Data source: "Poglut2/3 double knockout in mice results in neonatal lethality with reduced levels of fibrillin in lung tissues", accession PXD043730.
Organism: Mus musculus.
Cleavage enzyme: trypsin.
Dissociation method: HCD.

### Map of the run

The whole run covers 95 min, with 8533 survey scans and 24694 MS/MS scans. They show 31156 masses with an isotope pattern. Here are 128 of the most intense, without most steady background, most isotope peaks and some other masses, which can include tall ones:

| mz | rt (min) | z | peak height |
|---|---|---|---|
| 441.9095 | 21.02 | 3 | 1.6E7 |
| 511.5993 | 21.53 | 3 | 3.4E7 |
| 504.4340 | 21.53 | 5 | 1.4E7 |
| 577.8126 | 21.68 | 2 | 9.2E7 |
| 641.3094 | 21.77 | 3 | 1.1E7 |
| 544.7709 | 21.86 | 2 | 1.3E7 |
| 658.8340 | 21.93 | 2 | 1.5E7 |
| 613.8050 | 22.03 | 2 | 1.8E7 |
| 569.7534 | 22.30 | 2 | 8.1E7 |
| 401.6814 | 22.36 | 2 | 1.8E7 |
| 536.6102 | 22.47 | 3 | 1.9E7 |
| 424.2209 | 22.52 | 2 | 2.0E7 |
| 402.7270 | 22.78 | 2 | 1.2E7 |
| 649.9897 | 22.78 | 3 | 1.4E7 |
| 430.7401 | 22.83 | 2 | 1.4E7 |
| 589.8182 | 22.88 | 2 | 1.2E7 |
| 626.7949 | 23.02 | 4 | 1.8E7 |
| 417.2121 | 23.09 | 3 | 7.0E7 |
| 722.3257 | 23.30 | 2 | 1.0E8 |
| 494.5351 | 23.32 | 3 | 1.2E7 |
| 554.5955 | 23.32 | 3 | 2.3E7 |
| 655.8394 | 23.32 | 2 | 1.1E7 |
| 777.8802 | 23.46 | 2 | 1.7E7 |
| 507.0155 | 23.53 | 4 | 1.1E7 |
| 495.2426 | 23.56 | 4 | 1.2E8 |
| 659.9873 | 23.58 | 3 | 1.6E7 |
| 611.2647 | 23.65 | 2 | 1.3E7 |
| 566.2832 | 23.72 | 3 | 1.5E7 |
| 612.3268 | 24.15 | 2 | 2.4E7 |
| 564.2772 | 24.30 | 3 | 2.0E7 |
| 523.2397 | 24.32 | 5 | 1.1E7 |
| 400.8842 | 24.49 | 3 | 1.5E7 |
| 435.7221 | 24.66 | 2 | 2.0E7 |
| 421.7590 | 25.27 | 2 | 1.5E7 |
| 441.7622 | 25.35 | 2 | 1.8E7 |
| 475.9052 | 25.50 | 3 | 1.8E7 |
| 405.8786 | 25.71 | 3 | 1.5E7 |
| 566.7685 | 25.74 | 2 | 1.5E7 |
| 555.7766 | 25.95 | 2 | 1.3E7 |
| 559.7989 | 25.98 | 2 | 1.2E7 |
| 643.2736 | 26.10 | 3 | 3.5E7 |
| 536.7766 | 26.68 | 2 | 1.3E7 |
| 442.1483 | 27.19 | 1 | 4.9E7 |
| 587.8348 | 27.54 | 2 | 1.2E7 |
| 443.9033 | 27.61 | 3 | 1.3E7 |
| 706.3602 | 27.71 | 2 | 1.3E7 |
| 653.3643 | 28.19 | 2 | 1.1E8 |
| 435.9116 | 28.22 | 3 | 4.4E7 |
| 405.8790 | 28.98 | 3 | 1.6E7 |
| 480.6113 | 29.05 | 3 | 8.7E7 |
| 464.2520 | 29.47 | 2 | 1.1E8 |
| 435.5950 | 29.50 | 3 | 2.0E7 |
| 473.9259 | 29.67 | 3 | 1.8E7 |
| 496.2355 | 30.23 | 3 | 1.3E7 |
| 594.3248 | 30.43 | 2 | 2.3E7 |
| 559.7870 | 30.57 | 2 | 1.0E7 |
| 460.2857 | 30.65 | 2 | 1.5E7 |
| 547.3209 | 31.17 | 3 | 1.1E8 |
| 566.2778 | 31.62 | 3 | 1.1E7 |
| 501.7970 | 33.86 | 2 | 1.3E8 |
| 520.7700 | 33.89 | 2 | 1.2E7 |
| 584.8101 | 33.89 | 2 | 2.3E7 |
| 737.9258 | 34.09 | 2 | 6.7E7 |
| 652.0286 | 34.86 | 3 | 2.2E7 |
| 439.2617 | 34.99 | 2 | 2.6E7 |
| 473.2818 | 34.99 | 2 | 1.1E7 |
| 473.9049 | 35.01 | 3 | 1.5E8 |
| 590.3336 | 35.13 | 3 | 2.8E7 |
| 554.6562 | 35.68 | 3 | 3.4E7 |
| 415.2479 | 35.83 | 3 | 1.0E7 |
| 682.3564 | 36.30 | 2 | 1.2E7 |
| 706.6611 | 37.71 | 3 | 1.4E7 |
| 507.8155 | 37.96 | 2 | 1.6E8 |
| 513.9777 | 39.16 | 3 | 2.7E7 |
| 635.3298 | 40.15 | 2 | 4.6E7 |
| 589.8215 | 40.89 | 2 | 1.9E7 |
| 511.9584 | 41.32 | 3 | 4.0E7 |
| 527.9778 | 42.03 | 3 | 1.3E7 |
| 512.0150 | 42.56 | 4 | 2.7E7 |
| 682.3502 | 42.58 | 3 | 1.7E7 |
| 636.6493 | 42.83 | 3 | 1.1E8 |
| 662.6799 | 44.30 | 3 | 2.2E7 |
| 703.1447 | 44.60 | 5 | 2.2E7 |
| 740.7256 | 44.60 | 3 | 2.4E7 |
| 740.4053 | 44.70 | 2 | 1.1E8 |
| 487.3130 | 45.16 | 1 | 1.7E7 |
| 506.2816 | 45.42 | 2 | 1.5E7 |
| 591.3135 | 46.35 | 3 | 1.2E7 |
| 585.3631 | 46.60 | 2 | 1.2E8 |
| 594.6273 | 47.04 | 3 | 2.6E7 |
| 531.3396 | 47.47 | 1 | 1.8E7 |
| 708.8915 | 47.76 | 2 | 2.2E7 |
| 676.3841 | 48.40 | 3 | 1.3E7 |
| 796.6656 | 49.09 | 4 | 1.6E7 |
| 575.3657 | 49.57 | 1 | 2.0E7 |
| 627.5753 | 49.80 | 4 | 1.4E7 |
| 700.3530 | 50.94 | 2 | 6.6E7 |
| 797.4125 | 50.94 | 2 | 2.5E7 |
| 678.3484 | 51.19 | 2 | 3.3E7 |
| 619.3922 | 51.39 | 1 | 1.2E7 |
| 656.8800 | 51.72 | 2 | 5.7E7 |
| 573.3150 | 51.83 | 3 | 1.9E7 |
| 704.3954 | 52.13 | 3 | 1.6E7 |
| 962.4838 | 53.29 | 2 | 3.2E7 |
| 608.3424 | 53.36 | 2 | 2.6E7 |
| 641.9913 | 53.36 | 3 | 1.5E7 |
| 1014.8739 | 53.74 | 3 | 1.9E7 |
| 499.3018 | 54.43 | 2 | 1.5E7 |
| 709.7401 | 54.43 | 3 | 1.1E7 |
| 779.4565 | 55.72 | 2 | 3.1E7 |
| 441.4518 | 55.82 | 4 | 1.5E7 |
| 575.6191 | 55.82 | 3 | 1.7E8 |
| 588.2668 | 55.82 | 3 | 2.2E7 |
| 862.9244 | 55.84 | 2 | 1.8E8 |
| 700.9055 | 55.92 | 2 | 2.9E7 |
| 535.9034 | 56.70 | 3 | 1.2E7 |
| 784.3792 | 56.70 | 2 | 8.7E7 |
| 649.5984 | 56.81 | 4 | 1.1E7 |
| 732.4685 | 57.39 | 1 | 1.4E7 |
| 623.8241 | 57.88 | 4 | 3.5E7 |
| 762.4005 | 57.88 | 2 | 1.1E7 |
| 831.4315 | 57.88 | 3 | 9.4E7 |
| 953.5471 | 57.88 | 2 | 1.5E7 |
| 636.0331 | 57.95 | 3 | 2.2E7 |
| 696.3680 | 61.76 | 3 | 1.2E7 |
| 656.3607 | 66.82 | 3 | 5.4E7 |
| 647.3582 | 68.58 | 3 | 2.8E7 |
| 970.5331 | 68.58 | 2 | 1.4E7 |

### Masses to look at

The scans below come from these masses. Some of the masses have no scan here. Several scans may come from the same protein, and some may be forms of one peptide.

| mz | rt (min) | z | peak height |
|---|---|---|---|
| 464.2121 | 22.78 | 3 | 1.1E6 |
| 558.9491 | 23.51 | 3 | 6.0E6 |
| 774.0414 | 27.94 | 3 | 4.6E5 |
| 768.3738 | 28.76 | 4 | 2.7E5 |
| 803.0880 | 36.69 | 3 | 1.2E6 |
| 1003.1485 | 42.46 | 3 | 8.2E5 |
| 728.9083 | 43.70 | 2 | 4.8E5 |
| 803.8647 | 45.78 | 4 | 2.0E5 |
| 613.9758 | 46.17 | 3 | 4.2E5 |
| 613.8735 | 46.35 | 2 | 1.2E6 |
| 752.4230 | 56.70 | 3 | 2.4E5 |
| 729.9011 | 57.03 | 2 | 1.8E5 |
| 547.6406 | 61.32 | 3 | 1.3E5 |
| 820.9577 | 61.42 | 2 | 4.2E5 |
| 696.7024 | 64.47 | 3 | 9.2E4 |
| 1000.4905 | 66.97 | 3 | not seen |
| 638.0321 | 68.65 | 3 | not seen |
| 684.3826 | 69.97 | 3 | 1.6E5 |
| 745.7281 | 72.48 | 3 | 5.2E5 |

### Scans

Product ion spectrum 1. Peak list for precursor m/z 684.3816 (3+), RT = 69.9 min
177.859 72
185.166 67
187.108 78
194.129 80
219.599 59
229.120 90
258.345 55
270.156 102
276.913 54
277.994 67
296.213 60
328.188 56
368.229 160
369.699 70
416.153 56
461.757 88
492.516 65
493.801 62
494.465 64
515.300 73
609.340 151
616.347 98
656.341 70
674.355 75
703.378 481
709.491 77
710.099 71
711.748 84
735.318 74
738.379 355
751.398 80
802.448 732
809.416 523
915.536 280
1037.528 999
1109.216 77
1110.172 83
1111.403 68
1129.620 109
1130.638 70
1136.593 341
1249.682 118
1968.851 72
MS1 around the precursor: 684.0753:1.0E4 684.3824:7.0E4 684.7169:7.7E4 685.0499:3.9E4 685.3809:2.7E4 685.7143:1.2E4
Candidate sequences:
#1 AFVAARSFVQGLGVASDVVR as its M+2 isotope, long shot
#2 AFTERSSLIVHLRQHTR, long shot
Fragment annotation under the best match: y8 802.448, b7 703.378, y9 915.536, b6 616.347

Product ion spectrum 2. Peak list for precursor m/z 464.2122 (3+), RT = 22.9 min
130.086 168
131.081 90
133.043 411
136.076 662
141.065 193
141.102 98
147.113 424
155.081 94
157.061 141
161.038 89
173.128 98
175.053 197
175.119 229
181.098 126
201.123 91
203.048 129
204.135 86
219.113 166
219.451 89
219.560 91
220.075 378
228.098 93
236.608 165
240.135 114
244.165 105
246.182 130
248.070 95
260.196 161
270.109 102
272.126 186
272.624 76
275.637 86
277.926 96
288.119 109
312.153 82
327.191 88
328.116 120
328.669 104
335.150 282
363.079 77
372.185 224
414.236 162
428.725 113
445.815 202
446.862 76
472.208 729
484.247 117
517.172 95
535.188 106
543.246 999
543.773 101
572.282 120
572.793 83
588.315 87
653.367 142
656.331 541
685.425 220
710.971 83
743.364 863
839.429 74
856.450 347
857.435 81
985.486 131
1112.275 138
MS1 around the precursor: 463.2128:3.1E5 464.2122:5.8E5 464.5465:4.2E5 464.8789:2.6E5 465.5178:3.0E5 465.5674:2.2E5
Candidate sequences:
#1 C(cam)SGTELSLAHC(cam)R, near certain
Fragment annotation: y4 543.246, y6 743.364, y3 472.208, y5 656.331, a1 133.043, a2 220.075, y7 856.450, y2 335.150, y1 175.119, y6(2+) 372.185, y4(2+) 272.126, y3(2+) 236.608, y8 985.486, y10(2+) 572.282, y8-H2O(2+) 484.247, y7(2+) 428.725, internal GTE 288.119, b5 535.188, y5(2+) 328.669, internal GTE-H2O 270.109, y9(2+) 543.773, internal LS-CO 173.128, b2 248.070, b5-H2O 517.172, y3-NH3(2+) 228.098, internal LS 201.123

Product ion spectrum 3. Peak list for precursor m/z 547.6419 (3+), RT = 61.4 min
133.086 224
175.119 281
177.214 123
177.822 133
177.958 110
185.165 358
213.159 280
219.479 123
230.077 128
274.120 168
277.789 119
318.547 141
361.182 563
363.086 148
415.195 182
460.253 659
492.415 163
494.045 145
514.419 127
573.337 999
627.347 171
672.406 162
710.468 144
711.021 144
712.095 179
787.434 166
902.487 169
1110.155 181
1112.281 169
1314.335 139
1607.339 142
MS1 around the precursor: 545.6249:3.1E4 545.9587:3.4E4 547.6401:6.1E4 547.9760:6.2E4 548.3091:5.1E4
Candidate sequences:
#1 VLIDWINDVLVGER, near certain
Fragment annotation: y5 573.337, y4 460.253, y3 361.182, a2 185.165, y1 175.119, b2 213.159, internal IDW 415.195, b5 627.347, y7 787.434, y6 672.406, internal ND 230.077

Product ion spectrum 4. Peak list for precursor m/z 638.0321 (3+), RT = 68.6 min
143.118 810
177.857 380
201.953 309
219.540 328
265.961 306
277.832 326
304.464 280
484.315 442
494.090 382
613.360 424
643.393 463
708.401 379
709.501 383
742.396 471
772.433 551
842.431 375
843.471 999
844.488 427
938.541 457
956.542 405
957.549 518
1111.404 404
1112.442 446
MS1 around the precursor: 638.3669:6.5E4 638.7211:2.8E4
Candidate sequences:
#1 (cam)-LSLLEELTLAENQLLR, long shot
Fragment annotation: y7 843.471, a1 143.118, y6 772.433, b6 742.396, y5 643.393, y8-H2O 938.541, b4 484.315, b5 613.360, b8 956.542

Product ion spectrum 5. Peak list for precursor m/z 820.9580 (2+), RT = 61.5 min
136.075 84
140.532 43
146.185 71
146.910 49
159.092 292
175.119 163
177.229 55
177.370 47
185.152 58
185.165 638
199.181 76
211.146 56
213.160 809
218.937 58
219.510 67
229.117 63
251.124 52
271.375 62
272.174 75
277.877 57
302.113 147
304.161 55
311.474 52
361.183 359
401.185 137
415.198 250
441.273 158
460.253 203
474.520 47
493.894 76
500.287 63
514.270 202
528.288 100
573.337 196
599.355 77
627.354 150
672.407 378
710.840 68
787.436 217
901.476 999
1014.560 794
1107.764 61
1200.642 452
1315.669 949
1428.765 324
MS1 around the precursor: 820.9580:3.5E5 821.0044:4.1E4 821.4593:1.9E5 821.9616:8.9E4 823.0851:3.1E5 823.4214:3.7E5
Same neutral mass as scan 3, at another charge and at about the same time. The peaks in common include that scan's b2, b5, y1, y3, y4, y5, y6 and y7.
Candidate sequences:
#1 VLIDWINDVLVGER, near certain
Fragment annotation: y8 901.476, y11 1315.669, b2 213.160, y9 1014.560, a2 185.165, y10 1200.642, y6 672.407, y3 361.183, y12 1428.765, Imm-W 159.092, internal IDW 415.198, y7 787.436, y4 460.253, y5 573.337, y1 175.119, b4 441.273, b5 627.354, internal DW 302.113, a5 599.355, internal ID 229.117, y2 304.161

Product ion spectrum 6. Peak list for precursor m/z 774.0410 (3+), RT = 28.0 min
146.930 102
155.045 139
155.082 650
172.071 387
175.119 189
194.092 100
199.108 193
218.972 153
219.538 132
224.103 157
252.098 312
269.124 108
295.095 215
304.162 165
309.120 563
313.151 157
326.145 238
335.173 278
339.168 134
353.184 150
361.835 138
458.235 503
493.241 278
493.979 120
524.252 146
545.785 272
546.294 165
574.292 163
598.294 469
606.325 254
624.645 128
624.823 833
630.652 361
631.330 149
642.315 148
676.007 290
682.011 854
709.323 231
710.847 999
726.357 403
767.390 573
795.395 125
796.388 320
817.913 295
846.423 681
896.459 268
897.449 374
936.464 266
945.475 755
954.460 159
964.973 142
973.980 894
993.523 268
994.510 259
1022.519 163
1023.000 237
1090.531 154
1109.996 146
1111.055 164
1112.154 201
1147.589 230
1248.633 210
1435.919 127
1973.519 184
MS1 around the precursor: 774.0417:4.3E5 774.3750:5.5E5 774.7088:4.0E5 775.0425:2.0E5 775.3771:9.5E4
Candidate sequences: none found

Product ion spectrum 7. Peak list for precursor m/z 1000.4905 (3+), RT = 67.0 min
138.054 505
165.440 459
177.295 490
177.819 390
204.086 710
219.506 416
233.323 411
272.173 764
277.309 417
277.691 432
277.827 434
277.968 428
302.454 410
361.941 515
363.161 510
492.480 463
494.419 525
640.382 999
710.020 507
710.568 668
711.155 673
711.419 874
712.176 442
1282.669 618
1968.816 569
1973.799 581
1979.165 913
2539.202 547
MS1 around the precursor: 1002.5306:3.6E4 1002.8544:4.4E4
Candidate sequences: no reliable match

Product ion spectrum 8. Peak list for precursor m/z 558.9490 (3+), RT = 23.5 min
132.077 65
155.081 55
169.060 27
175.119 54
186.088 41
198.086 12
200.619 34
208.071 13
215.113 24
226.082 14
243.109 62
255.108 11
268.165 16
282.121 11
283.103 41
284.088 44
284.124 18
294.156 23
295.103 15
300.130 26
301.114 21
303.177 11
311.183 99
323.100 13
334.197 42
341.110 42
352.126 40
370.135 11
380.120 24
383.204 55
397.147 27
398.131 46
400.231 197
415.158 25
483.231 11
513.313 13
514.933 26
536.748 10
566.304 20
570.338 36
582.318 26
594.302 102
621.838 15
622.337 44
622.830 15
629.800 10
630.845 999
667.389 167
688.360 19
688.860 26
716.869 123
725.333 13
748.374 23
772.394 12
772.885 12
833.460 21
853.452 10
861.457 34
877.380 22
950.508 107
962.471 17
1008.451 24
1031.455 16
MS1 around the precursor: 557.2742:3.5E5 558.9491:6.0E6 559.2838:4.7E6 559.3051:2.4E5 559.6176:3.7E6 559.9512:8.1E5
Candidate sequences:
#1 GGQGDPGRPGEPGLPGAR, likely
#2 GANGDPGRPGEPGLPGAR, long shot
Fragment annotation under the best match: y13(2+) 630.845, y4 400.231, y7 667.389, y15(2+) 716.869, y10 950.508, internal PGRPGE 594.302, internal PGR 311.183, b3 243.109, internal PG 155.081, y4-NH3 383.204, y1 175.119, b5-NH3 398.131, y13-NH3(2+) 622.337, y7(2+) 334.197, internal GQ 186.088, b4-NH3 283.103, y6 570.338, y4(2+) 200.619, b5-H2O 397.147, b4 300.130, y14(2+) 13C 688.860, y12(2+) 582.318, b5 415.158, b11 1008.451, a3 215.113, internal QGD 301.114, y14(2+) 688.360, internal PGE 284.124, internal PGL 268.165, y13-H2O(2+) 621.838, b3-NH3 226.082, b8 725.333, y5 513.313, y3 303.177, b4-H2O 282.121, y9 853.452, b14-NH3(2+) 629.800

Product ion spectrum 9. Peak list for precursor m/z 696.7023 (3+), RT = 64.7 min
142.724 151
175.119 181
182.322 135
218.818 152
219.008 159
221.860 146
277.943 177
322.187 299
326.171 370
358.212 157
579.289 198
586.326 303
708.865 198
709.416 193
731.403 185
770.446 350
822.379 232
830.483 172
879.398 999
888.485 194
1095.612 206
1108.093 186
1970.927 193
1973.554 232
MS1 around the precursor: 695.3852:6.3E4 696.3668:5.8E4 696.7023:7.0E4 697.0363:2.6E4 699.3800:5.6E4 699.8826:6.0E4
Candidate sequences: no reliable match
Part of the spectrum fits: LPFLDIAPLDIGGADQEFR, 3+, precursor 696.37. Ions: y1 175.119, y2 322.187, b3 358.212, y4 579.289, b5 586.326, b7 770.446, y7 822.379, y8 879.398, b10 1095.612

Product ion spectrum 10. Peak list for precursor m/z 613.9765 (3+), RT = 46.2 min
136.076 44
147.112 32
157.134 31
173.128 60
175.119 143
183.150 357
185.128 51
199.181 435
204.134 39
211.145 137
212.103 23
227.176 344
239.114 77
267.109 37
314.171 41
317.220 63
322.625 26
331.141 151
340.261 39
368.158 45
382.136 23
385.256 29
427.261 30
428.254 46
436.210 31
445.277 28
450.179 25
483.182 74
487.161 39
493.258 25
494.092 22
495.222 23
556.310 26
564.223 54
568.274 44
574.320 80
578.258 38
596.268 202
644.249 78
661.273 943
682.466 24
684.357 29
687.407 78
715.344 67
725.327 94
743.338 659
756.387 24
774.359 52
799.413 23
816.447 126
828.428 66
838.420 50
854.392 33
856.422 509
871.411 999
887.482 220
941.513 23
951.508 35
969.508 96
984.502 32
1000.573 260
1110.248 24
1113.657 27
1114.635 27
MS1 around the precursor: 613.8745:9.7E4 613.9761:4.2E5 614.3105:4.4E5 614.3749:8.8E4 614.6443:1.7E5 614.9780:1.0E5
Candidate sequences:
#1 THEDLFIIPIPNC(cam)DR, near certain
Fragment annotation: y7 871.411, y5 661.273, b6 743.338, b7 856.422, internal II-CO 199.181, internal IP-CO 183.150, internal II 227.176, b5 596.268, y5(2+) 331.141, y1 175.119, internal IP 211.145, b8 969.508, b6-H2O 725.327, y5-NH3 644.249, b2 239.114, b4 483.182, a6 715.344, a7 828.428, y4 564.223, y6 774.359, b7-H2O 838.420, b3 368.158, a5 568.274, internal PNC(cam)D 487.161, b5-H2O 578.258, internal HE 267.109, y7-NH3 854.392, y8 984.502, y7(2+) 436.210, y5-NH3(2+) 322.625, y3 450.179, internal PN 212.103, internal HED 382.136, internal HEDL 495.222, a8 941.513

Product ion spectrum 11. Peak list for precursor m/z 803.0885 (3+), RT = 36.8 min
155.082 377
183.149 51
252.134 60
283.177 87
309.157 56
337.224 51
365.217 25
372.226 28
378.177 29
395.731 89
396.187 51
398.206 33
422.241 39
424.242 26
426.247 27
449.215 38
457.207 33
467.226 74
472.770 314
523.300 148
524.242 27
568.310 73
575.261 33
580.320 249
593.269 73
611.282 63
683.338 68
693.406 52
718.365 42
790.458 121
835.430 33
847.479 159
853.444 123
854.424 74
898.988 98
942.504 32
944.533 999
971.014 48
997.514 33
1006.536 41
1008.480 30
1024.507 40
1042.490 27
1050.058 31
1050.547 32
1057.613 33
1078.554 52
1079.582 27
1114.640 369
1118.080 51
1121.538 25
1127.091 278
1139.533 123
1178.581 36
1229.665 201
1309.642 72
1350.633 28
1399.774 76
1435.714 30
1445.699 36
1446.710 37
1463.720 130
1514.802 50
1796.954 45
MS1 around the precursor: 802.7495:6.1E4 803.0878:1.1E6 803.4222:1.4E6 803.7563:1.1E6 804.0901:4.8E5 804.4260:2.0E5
Candidate sequences: unknown

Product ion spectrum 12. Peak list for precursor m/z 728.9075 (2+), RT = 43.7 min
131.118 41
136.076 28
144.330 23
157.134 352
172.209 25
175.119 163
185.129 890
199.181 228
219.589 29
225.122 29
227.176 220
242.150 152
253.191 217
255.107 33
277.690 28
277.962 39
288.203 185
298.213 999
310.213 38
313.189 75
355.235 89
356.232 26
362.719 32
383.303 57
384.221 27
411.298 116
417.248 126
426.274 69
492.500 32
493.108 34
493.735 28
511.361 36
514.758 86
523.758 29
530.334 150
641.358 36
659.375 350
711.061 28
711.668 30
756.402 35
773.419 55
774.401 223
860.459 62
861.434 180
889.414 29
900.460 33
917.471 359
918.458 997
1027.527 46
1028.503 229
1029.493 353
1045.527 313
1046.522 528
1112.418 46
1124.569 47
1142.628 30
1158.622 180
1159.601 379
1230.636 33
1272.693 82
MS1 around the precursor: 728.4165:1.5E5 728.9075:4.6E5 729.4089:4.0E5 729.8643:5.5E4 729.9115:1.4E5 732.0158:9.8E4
Candidate sequences:
#1 ILAESDGLLQELR, long shot
Fragment annotation: b3 298.213, y10 1159.601, a2 199.181, b2 227.176, y2 288.203, y1 175.119, y3 417.248, internal LLQ 355.235, y5-NH3 641.358, y11 1230.636

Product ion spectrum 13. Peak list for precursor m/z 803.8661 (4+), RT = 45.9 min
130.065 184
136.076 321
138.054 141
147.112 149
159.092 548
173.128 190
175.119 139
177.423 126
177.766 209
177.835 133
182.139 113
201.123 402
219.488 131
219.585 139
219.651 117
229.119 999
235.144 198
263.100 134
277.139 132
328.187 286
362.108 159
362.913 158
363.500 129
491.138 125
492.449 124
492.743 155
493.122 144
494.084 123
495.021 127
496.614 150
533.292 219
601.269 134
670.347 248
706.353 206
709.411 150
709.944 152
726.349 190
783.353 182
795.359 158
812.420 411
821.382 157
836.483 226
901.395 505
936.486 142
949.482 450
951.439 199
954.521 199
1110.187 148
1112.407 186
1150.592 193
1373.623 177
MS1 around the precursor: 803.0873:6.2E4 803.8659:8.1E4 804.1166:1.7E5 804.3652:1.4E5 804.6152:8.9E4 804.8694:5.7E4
Candidate sequences:
#1 VEVYYEGQWGTVC(cam)DDDFSIHAAHVVC(cam)R, very likely
Fragment annotation: b2 229.119, Imm-W 159.092, y15(2+) 901.395, y8 949.482, y7 812.420, a2 201.123, Imm-Y 136.076, b3 328.187, y5 670.347, y4 533.292, y12(2+) 706.353, b6 783.353, y14(2+) 821.382, y1 175.119, y15(3+) 601.269

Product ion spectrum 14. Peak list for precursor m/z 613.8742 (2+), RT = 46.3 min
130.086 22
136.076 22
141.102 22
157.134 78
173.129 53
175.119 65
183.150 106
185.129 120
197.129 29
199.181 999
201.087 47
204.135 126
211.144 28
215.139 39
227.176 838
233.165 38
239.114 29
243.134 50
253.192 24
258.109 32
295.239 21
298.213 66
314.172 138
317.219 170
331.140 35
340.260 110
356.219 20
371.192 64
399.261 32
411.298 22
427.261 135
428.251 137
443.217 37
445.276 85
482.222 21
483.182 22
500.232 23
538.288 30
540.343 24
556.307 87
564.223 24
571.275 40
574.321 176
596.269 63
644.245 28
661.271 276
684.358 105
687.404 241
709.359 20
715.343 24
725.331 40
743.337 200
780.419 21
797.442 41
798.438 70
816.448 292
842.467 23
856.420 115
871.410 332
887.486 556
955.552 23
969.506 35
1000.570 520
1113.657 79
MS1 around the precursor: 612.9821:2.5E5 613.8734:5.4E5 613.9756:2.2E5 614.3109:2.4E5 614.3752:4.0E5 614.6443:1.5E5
Candidate sequences:
#1 IALLEEARRR, very likely
Fragment annotation: y6 816.448, y5 687.404, b2 185.129, y9 1113.657, a2 157.134, y6-H2O 798.438, b3 298.213, y1 175.119, b5 540.343, b4 411.298
Further peaks fit a co-eluting peptide: THEDLFIIPIPNC(cam)DR, 3+, precursor 613.98. Ions: b2 239.114, b4 483.182, y4 564.223, b5 596.269, y5 661.271, b6 743.337, b7 856.420, y7 871.410, b8 969.506

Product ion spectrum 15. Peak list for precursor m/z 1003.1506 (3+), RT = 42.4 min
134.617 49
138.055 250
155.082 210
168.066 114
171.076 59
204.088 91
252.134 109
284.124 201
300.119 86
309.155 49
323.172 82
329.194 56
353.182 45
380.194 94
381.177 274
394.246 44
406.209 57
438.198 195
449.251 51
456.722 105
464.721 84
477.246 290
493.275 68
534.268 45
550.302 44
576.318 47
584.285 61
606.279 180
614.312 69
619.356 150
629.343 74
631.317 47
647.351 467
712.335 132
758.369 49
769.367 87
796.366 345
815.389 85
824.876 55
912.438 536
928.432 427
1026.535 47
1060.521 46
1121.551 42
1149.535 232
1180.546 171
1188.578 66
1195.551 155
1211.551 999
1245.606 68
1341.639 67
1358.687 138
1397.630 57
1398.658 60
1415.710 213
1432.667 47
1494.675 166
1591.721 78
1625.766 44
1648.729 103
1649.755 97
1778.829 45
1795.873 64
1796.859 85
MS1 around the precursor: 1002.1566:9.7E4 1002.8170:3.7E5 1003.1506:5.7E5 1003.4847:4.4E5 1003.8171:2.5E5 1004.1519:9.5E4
Candidate sequences:
#1 GLPGPPGAPGPQGFQGPPGEPGEPGGSGPM(ox)GPR as its M+1 isotope, very likely
Fragment annotation: y13 1211.551, b8 647.351, y10 928.432, y17(2+) 796.366, internal PGPPGA 477.246, internal PPGE 381.177, b16 1415.710, internal PG 155.082, internal PGE 284.124, internal PGEPG 438.198, y13(2+) 606.279, y25(2+) 1180.546, y16 1494.675, a8 619.356, b15 1358.687, internal PGP 252.134, y18 1648.729, internal PGPQ 380.194, y10(2+) 464.721, internal PPGA 323.172, y17 1591.721, b8-H2O 629.343, y29(2+) 1341.639, b20 1795.873, internal PGPQGF 584.285, y15 1397.630, internal PGPPG 406.209, y3 329.194, y18(2+) 824.876, internal GPPG 309.155, b7 576.318, b12 1026.535

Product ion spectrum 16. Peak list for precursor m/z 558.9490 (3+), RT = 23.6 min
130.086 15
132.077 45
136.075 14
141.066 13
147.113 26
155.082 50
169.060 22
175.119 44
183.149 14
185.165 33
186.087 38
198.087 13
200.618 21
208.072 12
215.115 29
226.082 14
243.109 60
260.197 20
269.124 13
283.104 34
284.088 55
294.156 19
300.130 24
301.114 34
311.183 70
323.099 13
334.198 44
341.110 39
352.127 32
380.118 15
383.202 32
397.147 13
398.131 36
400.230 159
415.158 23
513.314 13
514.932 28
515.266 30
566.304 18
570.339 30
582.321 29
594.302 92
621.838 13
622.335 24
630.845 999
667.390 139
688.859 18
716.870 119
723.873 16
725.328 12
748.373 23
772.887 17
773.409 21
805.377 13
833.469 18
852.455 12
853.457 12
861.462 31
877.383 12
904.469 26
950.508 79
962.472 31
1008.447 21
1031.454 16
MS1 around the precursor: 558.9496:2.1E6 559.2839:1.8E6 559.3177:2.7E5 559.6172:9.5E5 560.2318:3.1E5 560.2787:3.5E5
Candidate sequences:
#1 GGQGDPGRPGEPGLPGAR, likely
#2 GANGDPGRPGEPGLPGAR, long shot
Fragment annotation under the best match: y13(2+) 630.845, y4 400.230, y7 667.390, y15(2+) 716.870, internal PGRPGE 594.302, y10 950.508, internal PGR 311.183, b3 243.109, internal PG 155.082, y1 175.119, y7(2+) 334.198, internal GQ 186.087, b5-NH3 398.131, internal QGD 301.114, b4-NH3 283.104, y4-NH3 383.202, y6 570.339, y12(2+) 582.321, a3 215.115, b4 300.130, y13-NH3(2+) 622.335, b5 415.158, y4(2+) 200.618, b11 1008.447, b3-NH3 226.082, y5 513.314, b5-H2O 397.147, y13-H2O(2+) 621.838, y9 853.457, b8 725.328

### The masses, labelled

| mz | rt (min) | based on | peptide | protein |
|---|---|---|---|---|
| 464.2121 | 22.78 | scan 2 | C(cam)SGTELSLAHC(cam)R | Loxl2 |
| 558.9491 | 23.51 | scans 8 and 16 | GGQGDPGRPGEPGLPGAR (uncertain) | Col5a2, if the peptide is right |
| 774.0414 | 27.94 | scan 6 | no label | - |
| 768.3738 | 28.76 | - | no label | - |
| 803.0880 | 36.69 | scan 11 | no label | - |
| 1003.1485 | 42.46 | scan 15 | GLPGPPGAPGPQGFQGPPGEPGEPGGSGPM(ox)GPR as its M+1 isotope | Col1a1 |
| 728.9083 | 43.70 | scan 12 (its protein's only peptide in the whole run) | ILAESDGLLQELR (only a guess) | Kif11, if the peptide is right (rests on one peptide) |
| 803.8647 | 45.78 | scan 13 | VEVYYEGQWGTVC(cam)DDDFSIHAAHVVC(cam)R | Loxl2 |
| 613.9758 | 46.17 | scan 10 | THEDLFIIPIPNC(cam)DR | Igfbp4 |
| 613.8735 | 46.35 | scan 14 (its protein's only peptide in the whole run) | IALLEEARRR | Ezr (rests on one peptide) |
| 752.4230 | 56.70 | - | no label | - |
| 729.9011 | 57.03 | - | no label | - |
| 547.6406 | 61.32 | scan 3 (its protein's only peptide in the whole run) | VLIDWINDVLVGER | Parva (rests on one peptide) |
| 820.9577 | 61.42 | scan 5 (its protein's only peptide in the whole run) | VLIDWINDVLVGER | Parva (rests on one peptide) |
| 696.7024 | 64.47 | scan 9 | no label | - |
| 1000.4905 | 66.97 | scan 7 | no label | - |
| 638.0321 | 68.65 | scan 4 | (cam)-LSLLEELTLAENQLLR (only a guess) | Ogn, if the peptide is right |
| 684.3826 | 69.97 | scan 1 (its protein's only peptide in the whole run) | AFVAARSFVQGLGVASDVVR as its M+2 isotope (only a guess) | Gpc1, if the peptide is right (rests on one peptide) |
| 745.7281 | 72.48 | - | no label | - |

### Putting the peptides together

- Scans 2 and 13: 2 peptides of Lysyl oxidase homolog 2 (Loxl2, P58022). These scans cover residues 75-101 and 514-525 of its 776 residues.